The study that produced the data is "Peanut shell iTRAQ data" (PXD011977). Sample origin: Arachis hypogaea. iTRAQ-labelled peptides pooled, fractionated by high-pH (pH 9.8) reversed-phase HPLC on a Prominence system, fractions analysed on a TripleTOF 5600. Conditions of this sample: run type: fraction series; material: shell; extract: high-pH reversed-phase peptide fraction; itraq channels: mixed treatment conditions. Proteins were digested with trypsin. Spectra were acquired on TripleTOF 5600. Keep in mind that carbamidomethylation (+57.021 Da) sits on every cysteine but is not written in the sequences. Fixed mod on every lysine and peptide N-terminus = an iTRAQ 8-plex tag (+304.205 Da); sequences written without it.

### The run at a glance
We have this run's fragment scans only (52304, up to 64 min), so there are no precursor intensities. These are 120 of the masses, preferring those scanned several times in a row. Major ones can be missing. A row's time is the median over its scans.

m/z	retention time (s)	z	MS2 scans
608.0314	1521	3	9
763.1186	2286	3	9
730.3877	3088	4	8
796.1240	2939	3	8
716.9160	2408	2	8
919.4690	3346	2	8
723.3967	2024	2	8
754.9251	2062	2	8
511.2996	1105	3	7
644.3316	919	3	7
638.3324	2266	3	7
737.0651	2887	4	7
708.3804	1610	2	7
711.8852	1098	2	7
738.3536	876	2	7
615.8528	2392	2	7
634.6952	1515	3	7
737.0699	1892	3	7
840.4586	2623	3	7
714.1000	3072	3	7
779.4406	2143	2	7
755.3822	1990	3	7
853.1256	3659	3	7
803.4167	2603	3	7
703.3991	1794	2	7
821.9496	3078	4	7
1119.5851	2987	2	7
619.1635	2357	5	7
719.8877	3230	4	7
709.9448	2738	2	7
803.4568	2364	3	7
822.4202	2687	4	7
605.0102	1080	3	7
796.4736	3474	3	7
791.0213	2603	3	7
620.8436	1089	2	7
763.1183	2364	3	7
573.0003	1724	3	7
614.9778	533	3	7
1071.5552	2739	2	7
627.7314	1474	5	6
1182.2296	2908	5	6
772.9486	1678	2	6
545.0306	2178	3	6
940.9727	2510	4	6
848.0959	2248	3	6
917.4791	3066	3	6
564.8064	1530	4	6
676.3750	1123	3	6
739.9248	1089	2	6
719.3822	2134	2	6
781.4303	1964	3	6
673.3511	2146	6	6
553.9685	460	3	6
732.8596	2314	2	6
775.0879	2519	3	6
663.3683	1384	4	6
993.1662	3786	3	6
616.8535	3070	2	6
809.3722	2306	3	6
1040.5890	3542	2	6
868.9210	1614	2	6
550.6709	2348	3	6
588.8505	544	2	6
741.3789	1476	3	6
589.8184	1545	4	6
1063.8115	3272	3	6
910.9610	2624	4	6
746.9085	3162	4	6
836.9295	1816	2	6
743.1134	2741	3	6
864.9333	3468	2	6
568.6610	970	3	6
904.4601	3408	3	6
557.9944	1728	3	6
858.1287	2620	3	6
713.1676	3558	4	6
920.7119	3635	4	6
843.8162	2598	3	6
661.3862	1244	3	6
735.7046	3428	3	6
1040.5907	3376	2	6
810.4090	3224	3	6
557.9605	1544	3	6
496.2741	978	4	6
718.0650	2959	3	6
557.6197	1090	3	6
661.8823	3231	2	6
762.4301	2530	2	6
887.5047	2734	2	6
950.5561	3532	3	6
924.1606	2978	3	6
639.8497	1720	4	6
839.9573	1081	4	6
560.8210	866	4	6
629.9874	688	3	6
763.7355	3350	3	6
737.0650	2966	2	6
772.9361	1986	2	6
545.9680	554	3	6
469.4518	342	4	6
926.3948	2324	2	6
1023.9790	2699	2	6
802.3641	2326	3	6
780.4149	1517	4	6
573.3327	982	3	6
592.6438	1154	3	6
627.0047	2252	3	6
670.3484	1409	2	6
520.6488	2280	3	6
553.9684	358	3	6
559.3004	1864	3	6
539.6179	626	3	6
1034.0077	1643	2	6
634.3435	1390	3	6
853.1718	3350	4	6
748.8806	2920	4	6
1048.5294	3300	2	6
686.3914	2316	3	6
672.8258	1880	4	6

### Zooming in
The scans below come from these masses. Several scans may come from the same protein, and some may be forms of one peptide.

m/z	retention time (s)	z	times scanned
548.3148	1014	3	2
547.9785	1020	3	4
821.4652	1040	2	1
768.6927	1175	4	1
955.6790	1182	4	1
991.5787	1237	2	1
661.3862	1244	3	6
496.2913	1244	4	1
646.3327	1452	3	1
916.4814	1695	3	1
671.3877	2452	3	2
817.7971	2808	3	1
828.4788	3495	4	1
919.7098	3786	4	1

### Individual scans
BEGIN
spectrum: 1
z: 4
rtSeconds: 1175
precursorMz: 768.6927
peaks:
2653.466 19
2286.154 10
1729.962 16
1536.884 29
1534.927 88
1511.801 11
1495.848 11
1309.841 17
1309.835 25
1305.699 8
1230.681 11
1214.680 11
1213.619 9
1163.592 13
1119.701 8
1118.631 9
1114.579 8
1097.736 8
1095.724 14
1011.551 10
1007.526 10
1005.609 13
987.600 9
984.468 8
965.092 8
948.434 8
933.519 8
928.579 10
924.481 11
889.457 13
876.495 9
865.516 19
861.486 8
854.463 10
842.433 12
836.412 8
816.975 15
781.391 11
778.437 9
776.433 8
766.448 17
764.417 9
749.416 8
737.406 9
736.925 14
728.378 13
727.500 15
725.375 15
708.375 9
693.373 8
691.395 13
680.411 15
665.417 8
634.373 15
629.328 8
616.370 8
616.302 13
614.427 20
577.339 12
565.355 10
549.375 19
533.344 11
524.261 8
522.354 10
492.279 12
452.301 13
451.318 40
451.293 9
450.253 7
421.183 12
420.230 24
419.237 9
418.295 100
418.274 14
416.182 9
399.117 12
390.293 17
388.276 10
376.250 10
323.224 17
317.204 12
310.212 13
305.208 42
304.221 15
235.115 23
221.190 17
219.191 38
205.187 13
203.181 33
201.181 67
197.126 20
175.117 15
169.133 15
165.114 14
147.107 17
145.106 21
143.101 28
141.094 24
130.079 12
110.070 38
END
Identified fragments: 110.07: Imm-H, 310.21: int(PVI), 418.30: b1, 421.18: int(PHAD), 451.32: y1, 549.38: y4++, 577.34: y10+++, 614.43: b3, 727.50: b4, 816.98: y9++, 865.52: y10++, 928.58: b6, 1097.74: y4, 1309.84: y6, 2653.47: y19
Rank 1: IPVISNVDAQPHADPDTIKK at M+1 [65%] or IPVISN[Deamidated]VDAQPHADPDTIKK [15%] or IPVISNVDAQ[Deamidated]PHADPDTIKK [10%]
The 1 Da shift has two readings: isotope or deamidation.

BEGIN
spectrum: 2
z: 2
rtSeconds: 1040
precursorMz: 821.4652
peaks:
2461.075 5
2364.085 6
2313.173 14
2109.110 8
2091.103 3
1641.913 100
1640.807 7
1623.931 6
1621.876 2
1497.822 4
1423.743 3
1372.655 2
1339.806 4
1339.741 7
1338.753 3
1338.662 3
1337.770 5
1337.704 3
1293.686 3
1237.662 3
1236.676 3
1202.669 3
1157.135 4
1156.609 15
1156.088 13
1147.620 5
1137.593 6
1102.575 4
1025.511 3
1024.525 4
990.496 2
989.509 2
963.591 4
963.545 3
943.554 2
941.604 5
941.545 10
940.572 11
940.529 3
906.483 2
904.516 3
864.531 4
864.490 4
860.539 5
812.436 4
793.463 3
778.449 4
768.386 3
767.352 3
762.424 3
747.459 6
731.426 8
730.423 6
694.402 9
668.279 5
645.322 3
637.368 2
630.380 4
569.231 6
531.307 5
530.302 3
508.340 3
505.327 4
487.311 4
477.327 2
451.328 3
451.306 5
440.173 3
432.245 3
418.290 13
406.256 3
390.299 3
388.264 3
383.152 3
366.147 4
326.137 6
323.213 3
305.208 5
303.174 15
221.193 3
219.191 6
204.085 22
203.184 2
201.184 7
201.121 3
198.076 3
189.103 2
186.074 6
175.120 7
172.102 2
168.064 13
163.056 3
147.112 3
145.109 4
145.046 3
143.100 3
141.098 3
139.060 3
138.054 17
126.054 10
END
Identified fragments: 175.12: y1, 303.17: y2, 406.26: b1, 477.33: a2, 487.31: b2-H2O, 505.33: b2, 645.32: y5, 747.46: b4, 860.54: b5, 1024.53: y8, 1137.59: y9, 1236.68: y10, 1339.74: b9, 1641.91: precursor
Rank 1: TVLELHINDQR [90%]

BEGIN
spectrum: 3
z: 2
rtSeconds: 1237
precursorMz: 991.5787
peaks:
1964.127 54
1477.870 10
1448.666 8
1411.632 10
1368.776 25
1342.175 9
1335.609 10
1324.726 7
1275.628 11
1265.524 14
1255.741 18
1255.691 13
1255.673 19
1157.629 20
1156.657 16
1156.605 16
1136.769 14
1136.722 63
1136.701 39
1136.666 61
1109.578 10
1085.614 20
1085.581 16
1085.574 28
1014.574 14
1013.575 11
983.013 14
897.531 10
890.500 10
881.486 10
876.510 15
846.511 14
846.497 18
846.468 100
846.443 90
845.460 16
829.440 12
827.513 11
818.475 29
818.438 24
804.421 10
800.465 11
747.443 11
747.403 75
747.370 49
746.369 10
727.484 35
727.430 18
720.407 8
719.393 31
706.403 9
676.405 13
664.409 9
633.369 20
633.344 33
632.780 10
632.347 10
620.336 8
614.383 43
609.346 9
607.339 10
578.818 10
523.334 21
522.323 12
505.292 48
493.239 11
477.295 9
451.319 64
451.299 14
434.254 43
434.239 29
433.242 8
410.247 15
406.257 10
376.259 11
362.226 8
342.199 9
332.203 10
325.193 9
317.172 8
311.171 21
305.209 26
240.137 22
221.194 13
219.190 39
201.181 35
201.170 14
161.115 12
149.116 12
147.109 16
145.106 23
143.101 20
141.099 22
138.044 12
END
Identified fragments: 311.17: int(NVP), 406.26: a1, 434.25: b1, 451.32: y1, 477.30: a2, 505.29: b2, 614.38: y2, 633.34: b3, 719.39: a4, 747.40: b4, 829.44: b5-NH3, 846.47: b5, 1085.58: b8, 1136.70: y8, 1156.61: b9, 1255.69: b10, 1368.78: b11, 1477.87: y11
Rank 1: EAQNVPAAAVLYK [99%]

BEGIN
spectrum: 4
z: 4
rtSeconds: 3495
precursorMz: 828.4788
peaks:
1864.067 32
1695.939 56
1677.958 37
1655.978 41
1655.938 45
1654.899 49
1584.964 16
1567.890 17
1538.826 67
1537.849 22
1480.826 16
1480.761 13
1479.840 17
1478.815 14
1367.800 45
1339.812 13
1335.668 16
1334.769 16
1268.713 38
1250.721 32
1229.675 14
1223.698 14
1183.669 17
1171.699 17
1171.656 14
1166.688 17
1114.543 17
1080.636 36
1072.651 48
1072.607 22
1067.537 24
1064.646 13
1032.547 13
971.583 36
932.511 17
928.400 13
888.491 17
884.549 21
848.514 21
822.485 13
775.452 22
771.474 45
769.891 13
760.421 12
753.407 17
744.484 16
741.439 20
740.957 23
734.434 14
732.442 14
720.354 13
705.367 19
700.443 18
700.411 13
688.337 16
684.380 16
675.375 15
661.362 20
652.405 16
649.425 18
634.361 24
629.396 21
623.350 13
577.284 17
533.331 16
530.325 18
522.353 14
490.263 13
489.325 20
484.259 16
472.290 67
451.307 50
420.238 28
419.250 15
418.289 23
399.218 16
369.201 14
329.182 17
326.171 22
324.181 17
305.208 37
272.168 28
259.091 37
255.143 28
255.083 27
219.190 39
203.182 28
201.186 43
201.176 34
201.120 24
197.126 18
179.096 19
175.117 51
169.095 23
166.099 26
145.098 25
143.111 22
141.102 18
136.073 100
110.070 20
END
Identified fragments: 136.07: Imm-Y, 175.12: y1, 329.18: int(LSQ), 420.24: b1, 530.33: y4, 629.40: y5, 700.44: y6, 732.44: b8-NH3++, 740.96: b8++, 771.47: y7, 775.45: b9-H2O++, 884.55: y8, 888.49: b11-NH3++, 971.58: y9, 1072.61: y20++, 1072.65: y10, 1080.64: b4, 1171.70: y11, 1250.72: b6-H2O, 1268.71: b6, 1334.77: y12, 1367.80: b7, 1567.89: b9, 1677.96: b10-H2O, 1864.07: b12
Rank 1: DKLDSTVLSQPAIYVTSLAAVELLR [99%]

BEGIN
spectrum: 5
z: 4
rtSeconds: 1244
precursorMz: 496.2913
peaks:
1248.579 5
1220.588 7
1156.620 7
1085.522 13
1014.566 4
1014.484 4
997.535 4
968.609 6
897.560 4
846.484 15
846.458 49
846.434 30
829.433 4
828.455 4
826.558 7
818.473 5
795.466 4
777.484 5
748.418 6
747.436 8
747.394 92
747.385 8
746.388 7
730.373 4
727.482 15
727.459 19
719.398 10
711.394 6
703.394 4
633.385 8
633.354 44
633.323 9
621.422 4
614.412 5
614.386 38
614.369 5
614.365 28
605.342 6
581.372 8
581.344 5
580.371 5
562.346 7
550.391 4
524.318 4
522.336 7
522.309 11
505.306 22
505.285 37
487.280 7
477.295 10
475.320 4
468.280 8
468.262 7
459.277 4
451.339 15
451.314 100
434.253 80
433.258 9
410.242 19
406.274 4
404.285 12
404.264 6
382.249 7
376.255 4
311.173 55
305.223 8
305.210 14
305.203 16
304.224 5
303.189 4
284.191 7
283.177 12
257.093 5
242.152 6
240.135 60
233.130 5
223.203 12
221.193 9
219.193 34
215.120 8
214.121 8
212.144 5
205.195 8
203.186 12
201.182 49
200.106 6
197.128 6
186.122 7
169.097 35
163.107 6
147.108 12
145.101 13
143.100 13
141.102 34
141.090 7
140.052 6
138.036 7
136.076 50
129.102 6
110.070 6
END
The same neutral mass as scan 3, at another charge and at about the same time. The peaks in common include that scan's b1, b2, b3, b4, b5, b9, y1 and y2.
Identified fragments: 136.08: Imm-Y, 240.14: int(PAA), 305.21: intact tag, 434.25: b1, 451.31: y1, 477.30: a2, 487.28: b2-H2O, 505.29: b2, 614.39: y2, 633.35: b3, 719.40: a4, 727.46: y3, 730.37: b4-NH3, 747.39: b4, 828.46: b5-H2O, 829.43: b5-NH3, 846.46: b5, 897.56: y5, 968.61: y6, 997.54: b7-NH3, 1014.57: b7, 1156.62: b9
Rank 1: EAQNVPAAAVLYK [99%]

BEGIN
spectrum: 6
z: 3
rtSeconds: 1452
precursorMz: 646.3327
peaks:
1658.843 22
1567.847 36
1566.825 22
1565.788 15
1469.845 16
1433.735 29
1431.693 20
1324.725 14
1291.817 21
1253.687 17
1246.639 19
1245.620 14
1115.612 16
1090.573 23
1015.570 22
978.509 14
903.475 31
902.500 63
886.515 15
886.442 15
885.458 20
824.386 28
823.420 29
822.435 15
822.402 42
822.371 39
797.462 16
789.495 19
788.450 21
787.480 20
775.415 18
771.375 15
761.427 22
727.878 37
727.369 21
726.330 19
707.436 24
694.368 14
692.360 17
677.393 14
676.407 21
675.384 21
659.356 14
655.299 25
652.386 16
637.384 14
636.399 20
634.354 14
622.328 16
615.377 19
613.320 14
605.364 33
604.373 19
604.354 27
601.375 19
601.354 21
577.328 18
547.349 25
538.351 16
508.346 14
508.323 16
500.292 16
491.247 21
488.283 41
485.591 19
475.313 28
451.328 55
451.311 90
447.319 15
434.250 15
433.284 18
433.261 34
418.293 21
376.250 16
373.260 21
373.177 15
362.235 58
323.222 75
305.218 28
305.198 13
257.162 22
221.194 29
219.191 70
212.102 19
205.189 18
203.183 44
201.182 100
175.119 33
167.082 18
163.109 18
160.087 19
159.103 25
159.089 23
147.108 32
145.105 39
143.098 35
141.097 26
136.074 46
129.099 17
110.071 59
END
Identified fragments: 136.07: Imm-Y, 175.12: y1, 362.24: b1, 447.32: a2, 475.31: b2, 491.25: y4, 604.35: b3, 822.40: y7
Rank 1: GLEAPNLDPAYANMR at M+1 [30%]

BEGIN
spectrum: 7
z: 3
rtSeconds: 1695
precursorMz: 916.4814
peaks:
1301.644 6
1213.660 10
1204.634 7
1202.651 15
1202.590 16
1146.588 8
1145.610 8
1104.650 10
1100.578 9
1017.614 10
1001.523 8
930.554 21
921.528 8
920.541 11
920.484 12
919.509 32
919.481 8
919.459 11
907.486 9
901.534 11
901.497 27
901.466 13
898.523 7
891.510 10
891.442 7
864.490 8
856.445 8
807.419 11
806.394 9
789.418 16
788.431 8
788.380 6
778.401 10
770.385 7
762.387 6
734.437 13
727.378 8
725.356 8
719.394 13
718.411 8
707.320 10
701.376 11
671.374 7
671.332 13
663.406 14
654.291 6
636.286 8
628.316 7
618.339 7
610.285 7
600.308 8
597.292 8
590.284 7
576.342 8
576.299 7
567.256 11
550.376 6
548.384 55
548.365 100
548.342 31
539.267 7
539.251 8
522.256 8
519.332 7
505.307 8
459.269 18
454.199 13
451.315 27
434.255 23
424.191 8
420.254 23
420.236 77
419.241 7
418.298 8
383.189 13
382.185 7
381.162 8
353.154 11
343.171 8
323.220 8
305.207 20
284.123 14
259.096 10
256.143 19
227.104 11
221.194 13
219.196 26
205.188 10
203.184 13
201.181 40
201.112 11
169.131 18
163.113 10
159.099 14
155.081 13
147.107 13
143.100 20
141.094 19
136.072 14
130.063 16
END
Identified fragments: 284.12: int(PEG), 420.24: b1, 451.32: y1, 548.37: y2, 567.26: int(PEGPW), 618.34: b3, 654.29: int(PEGPWS), 663.41: y3, 701.38: b4-H2O, 719.39: b4, 734.44: y4, 891.51: a6, 901.50: b6-H2O, 919.51: b6, 930.55: y6, 1145.61: b8
Rank 1: DPTTSLPEGPWSASSPVADPK [99%]

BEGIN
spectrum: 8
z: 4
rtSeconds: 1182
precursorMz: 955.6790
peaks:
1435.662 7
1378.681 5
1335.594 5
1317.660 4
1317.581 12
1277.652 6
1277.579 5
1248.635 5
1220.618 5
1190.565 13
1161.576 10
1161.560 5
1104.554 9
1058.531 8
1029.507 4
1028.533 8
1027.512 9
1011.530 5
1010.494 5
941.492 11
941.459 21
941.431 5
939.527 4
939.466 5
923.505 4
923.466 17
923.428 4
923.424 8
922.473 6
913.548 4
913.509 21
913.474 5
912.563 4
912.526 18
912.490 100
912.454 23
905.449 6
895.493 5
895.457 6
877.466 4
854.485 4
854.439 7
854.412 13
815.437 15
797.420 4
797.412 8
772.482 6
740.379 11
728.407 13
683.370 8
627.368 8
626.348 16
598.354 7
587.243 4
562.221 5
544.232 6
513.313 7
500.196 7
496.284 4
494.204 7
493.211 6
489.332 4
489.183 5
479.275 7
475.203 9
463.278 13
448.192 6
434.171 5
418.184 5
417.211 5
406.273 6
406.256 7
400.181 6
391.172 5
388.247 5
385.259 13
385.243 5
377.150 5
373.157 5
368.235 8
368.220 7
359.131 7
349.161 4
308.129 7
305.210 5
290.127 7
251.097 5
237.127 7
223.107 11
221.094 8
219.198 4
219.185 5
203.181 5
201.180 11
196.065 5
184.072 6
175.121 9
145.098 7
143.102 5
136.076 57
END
Identified fragments: 136.08: Imm-Y, 175.12: y1, 221.09: int(GY), 368.24: y3-NH3, 385.26: y3, 400.18: int(PSTN), 406.26: b1, 463.28: b2, 496.28: y4-NH3, 513.31: y4, 598.35: a3, 626.35: b3, 627.37: y5, 683.37: b4, 728.41: y6, 740.38: b5, 797.41: b6, 797.42: y7-H2O, 815.44: y7, 854.44: b7, 895.46: y8-NH3, 912.49: y8, 913.47: a8, 923.47: b8-H2O, 941.46: b8, 1010.49: y9-NH3, 1027.51: y9, 1161.56: b10, 1190.57: y10, 1277.58: y25-H2O++, 1317.58: b12-H2O, 1335.59: b12, 1378.68: y12, 1435.66: y13
Rank 1: TGYGGGGSYGSSYGGGGTYGSSYGTSYDPSTNQPIR [99%]

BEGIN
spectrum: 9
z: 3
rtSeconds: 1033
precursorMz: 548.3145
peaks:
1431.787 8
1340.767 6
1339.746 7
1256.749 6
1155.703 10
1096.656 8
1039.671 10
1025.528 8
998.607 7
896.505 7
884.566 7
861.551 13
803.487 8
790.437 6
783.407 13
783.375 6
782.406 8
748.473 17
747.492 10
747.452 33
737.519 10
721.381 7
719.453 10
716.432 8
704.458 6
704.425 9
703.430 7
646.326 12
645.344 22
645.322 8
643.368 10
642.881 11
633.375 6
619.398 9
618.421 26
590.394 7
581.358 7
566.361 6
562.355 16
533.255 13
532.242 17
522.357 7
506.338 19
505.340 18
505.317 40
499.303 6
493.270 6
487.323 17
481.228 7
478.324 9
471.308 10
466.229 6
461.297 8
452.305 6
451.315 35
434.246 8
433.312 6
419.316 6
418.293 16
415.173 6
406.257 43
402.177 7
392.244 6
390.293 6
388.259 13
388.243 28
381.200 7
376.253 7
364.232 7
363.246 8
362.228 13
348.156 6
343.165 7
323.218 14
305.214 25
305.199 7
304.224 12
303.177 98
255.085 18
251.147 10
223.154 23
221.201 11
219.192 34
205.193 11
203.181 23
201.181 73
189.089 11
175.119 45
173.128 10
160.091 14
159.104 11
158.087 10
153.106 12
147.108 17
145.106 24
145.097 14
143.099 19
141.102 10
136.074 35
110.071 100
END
Identified fragments: 110.07: Imm-H, 175.12: y1, 303.18: y2, 305.21: intact tag, 364.23: int(LHI), 406.26: b1, 487.32: b2-H2O, 499.30: b6++, 532.24: y4, 618.42: b3, 645.32: y5, 646.33: y5 13C, 747.45: b4, 782.41: y6, 783.41: y6 13C, 1339.75: b9
Rank 1: TVLELHINDQR at M+1 [99%]

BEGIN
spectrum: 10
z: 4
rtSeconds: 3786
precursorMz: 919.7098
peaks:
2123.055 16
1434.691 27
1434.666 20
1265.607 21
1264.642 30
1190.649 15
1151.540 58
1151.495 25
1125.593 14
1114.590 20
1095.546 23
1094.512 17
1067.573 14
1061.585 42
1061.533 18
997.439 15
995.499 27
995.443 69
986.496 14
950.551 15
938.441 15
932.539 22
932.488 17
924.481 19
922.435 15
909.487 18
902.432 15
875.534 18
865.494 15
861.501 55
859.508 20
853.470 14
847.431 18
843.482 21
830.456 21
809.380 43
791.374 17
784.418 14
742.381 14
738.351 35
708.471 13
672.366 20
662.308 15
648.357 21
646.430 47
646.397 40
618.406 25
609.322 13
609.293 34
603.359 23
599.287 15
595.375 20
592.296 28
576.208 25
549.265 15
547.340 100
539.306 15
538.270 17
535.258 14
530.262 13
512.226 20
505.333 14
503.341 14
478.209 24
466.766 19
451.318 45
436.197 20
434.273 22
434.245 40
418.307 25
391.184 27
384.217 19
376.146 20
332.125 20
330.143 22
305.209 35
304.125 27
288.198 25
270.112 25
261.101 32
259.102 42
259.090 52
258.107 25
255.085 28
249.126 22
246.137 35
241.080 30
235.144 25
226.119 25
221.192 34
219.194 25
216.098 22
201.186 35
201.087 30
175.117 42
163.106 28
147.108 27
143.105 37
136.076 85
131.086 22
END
Identified fragments: 136.08: Imm-Y, 175.12: y1, 258.11: int(GEA), 538.27: y4, 547.34: b2, 609.29: y5, 618.41: a3, 646.40: b3, 738.35: y6, 791.37: y7-H2O, 809.38: y7, 843.48: b5-H2O, 861.50: b5, 932.54: b6, 995.44: y9, 1061.59: b7, 1094.51: y10, 1151.54: y11, 1264.64: y12, 1434.69: b10
Rank 1: ELVSQAEEEDMEALLGTYVIGVGEAEAFSER [90%]

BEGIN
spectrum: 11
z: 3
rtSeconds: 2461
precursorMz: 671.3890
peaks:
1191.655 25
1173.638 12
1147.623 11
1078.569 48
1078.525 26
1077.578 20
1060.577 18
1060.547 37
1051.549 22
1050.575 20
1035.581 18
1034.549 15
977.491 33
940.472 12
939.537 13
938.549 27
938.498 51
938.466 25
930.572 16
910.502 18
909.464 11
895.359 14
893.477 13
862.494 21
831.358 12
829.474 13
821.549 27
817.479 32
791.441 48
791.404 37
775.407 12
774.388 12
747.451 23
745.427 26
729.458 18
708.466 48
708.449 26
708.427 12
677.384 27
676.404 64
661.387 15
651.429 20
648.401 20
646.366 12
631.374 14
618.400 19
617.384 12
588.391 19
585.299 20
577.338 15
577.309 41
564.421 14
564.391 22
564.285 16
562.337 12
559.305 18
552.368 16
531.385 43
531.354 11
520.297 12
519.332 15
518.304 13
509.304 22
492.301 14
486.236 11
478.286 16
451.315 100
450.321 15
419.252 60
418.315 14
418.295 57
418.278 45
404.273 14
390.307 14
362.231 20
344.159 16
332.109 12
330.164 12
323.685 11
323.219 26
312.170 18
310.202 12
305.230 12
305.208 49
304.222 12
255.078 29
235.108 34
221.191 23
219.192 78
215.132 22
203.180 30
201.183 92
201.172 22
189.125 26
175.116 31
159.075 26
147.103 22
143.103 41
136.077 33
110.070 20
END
Identified fragments: 330.16: int(LSE), 332.11: int(SED), 390.31: a1, 418.30: b1, 451.32: y1, 531.39: b2, 651.43: y3, 708.45: y4, 729.46: b4-H2O, 747.45: b4, 821.55: y5, 862.49: b5, 977.49: b6, 1060.55: b7-H2O, 1078.57: b7, 1173.64: b8-H2O, 1191.66: b8
Rank 1: ILSEDDTLLGSIK [99%]

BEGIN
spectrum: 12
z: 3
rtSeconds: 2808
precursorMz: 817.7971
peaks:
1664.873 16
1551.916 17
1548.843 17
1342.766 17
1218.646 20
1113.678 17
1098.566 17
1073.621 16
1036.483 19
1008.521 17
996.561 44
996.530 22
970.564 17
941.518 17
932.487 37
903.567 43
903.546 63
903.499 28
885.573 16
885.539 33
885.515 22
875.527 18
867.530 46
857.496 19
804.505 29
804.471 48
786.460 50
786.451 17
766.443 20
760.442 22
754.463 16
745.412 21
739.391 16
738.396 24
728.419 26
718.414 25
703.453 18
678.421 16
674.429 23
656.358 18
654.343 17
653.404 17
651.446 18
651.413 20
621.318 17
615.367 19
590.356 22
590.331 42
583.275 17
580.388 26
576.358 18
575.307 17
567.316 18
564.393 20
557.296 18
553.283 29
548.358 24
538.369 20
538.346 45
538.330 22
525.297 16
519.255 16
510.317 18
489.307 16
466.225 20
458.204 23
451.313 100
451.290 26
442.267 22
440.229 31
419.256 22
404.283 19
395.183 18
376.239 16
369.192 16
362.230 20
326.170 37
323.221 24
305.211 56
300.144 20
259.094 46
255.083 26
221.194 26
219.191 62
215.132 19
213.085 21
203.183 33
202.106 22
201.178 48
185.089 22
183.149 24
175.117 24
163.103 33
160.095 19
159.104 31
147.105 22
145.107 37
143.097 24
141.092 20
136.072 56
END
Identified fragments: 305.21: intact tag, 362.23: b1, 451.31: y1, 538.35: y2, 590.36: b3, 651.45: y3, 786.46: b5-H2O, 804.47: b5, 885.54: b6-H2O, 903.55: b6, 996.56: y6, 1113.68: b8, 1342.77: b10, 1548.84: y11
Rank 1: GLDLTVPLDNIETDISK [99%]

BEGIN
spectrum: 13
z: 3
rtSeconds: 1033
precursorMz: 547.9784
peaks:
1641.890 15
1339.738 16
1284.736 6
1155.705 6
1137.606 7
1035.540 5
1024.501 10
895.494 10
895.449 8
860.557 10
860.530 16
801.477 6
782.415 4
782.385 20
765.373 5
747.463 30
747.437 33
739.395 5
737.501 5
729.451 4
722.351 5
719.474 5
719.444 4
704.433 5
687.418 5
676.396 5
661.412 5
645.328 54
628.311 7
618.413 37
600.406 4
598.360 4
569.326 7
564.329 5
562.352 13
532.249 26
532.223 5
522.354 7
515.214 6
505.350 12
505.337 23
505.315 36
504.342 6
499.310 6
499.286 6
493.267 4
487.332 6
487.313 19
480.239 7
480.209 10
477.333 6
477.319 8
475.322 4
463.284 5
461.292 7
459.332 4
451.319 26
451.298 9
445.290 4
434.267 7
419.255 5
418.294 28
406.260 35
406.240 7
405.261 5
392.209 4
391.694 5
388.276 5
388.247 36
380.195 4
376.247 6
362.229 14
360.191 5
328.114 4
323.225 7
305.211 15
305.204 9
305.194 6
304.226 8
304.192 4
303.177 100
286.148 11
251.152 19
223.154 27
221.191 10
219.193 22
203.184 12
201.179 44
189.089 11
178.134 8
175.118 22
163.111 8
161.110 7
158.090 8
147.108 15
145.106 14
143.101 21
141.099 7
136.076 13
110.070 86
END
The same neutral mass as scan 2, in a different charge state and at about the same time. Shared peaks include scan 2's b2, b4, b5, b9, y1, y2, y5 and y9.
Identified fragments: 110.07: Imm-H, 158.09: y1-NH3, 175.12: y1, 223.15: int(LH-CO), 251.15: int(LH), 286.15: y2-NH3, 303.18: y2, 305.21: intact tag, 391.69: y6++, 406.26: b1, 477.33: a2, 487.31: b2-H2O, 499.31: b6++, 505.34: b2, 515.21: y4-NH3, 532.25: y4, 600.41: b3-H2O, 618.41: b3, 628.31: y5-NH3, 645.33: y5, 729.45: b4-H2O, 747.46: b4, 765.37: y6-NH3, 782.39: y6, 860.53: b5, 1024.50: y8, 1137.61: y9, 1339.74: b9
Rank 1: TVLELHINDQR [99%]

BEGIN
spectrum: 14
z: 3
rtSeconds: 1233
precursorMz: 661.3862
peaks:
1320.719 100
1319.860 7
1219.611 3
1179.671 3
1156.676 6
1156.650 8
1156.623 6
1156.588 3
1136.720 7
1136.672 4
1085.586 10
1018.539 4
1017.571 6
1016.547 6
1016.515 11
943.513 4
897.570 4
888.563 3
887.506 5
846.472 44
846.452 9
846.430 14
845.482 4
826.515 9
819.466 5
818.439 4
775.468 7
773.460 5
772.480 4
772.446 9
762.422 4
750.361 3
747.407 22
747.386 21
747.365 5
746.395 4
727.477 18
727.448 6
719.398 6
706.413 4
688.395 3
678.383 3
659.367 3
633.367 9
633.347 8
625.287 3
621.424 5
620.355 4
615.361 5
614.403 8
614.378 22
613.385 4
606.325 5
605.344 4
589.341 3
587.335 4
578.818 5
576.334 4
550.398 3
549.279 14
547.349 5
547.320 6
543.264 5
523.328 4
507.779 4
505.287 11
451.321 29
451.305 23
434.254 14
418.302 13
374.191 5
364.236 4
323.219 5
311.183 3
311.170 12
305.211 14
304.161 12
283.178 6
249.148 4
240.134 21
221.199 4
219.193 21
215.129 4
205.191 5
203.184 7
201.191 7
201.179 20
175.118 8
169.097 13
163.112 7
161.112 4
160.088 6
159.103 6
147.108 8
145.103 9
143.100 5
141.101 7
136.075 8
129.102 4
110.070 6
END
The same neutral mass as scan 5, at another charge and at about the same time. Recurring here: scan 5's b2, b3, b4, b5, b9, y1, y2 and y5.
Identified fragments: 136.08: Imm-Y, 240.13: int(PAA), 305.21: intact tag, 311.17: int(NVP), 364.24: y3++, 434.25: b1, 451.32: y1, 505.29: b2, 605.34: a3, 614.38: y2, 633.35: b3, 719.40: a4, 727.48: y3, 747.39: b4, 846.47: b5, 897.57: y5, 943.51: b6, 1085.59: b8, 1136.72: y8, 1156.62: b9
Rank 1: EAQNVPAAAVLYK [99%]

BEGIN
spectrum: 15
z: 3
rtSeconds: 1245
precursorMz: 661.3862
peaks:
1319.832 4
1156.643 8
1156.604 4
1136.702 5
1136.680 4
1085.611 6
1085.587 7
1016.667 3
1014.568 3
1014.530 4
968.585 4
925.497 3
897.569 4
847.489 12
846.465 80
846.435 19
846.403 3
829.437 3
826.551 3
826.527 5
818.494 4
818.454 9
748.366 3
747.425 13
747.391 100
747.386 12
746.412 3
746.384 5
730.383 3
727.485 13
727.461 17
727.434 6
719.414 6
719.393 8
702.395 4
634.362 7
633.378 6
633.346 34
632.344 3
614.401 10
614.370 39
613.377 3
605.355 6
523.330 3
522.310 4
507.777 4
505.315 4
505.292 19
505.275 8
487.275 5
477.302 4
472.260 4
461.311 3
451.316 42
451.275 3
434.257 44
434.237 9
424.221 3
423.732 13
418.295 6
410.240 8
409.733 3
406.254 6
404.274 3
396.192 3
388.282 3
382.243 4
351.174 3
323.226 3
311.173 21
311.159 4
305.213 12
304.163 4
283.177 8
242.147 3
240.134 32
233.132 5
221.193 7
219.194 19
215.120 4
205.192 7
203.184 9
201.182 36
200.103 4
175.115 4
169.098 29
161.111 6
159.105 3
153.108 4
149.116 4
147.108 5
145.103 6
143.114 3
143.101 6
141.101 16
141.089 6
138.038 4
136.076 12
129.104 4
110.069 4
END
Same precursor as scan 14 and at about the same time. The peaks in common include that scan's b5, b8, b9, y1, y2, y3, y5 and y8.
Identified fragments: 136.08: Imm-Y, 141.10: int(PA-CO), 169.10: int(PA), 200.10: int(AQ), 240.13: int(PAA), 242.15: int(AAV), 305.21: intact tag, 311.17: int(NVP), 406.25: a1, 410.24: int(PAAAV), 434.26: b1, 451.32: y1, 477.30: a2, 487.28: b2-H2O, 505.29: b2, 605.36: a3, 614.37: y2, 633.35: b3, 719.39: a4, 727.46: y3, 747.39: b4, 826.53: y4, 829.44: b5-NH3, 846.47: b5, 897.57: y5, 925.50: b6-H2O, 1014.57: b7, 1085.59: b8, 1136.70: y8, 1156.64: b9
Rank 1: EAQNVPAAAVLYK [99%]

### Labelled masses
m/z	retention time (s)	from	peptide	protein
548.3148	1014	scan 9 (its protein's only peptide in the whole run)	TVLELHINDQR at M+1	Chloride conductance regulatory protein ICln (A0A445AR44) (rests on one peptide)
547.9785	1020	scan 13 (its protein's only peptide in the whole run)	TVLELHINDQR	Chloride conductance regulatory protein ICln (A0A445AR44) (rests on one peptide)
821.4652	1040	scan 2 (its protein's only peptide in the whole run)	TVLELHINDQR	Chloride conductance regulatory protein ICln (A0A445AR44) (rests on one peptide)
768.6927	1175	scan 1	IPVISNVDAQPHADPDTIKK at M+1 (uncertain)	Malonyl-CoA:ACP transacylase (MAT) domain-containing protein (A0A445EVS9)
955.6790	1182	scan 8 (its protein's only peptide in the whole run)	TGYGGGGSYGSSYGGGGTYGSSYGTSYDPSTNQPIR	Oleosin Ara h 15.0101 (Q647G3) (rests on one peptide)
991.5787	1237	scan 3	EAQNVPAAAVLYK	Malonyl-CoA:ACP transacylase (MAT) domain-containing protein (A0A445EVS9)
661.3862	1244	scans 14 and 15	EAQNVPAAAVLYK	Malonyl-CoA:ACP transacylase (MAT) domain-containing protein (A0A445EVS9)
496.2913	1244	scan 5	EAQNVPAAAVLYK	Malonyl-CoA:ACP transacylase (MAT) domain-containing protein (A0A445EVS9)
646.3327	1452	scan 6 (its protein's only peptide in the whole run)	GLEAPNLDPAYANMR at M+1 (only a guess)	Exocyst complex component Sec3 PIP2-binding N-terminal domain-containing protein (A0A444YWN3), if the peptide is right (rests on one peptide)
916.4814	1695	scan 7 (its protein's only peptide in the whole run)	DPTTSLPEGPWSASSPVADPK	VOC domain-containing protein (A0A444Z7K7) (rests on one peptide)
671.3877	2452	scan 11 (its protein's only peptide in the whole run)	ILSEDDTLLGSIK	Coiled-coil domain-containing protein R3HCC1L (A0A445A6H7) (rests on one peptide)
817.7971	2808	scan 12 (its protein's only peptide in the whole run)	GLDLTVPLDNIETDISK	Uncharacterized protein (A0A445BY01) (rests on one peptide)
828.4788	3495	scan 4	DKLDSTVLSQPAIYVTSLAAVELLR	Malonyl-CoA:ACP transacylase (MAT) domain-containing protein (A0A445EVS9)
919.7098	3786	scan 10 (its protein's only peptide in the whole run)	ELVSQAEEEDMEALLGTYVIGVGEAEAFSER	Exocyst complex component Sec3 PIP2-binding N-terminal domain-containing protein (A0A444YWN3) (rests on one peptide)

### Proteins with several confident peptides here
- Scans 1, 3, 4, 5, 14 and 15: 3 peptides of Malonyl-CoA:ACP transacylase (MAT) domain-containing protein (Ahy_A01g004327, A0A445EVS9). These scans cover residues 237-249, 269-293 and 450-469 of its 523 residues.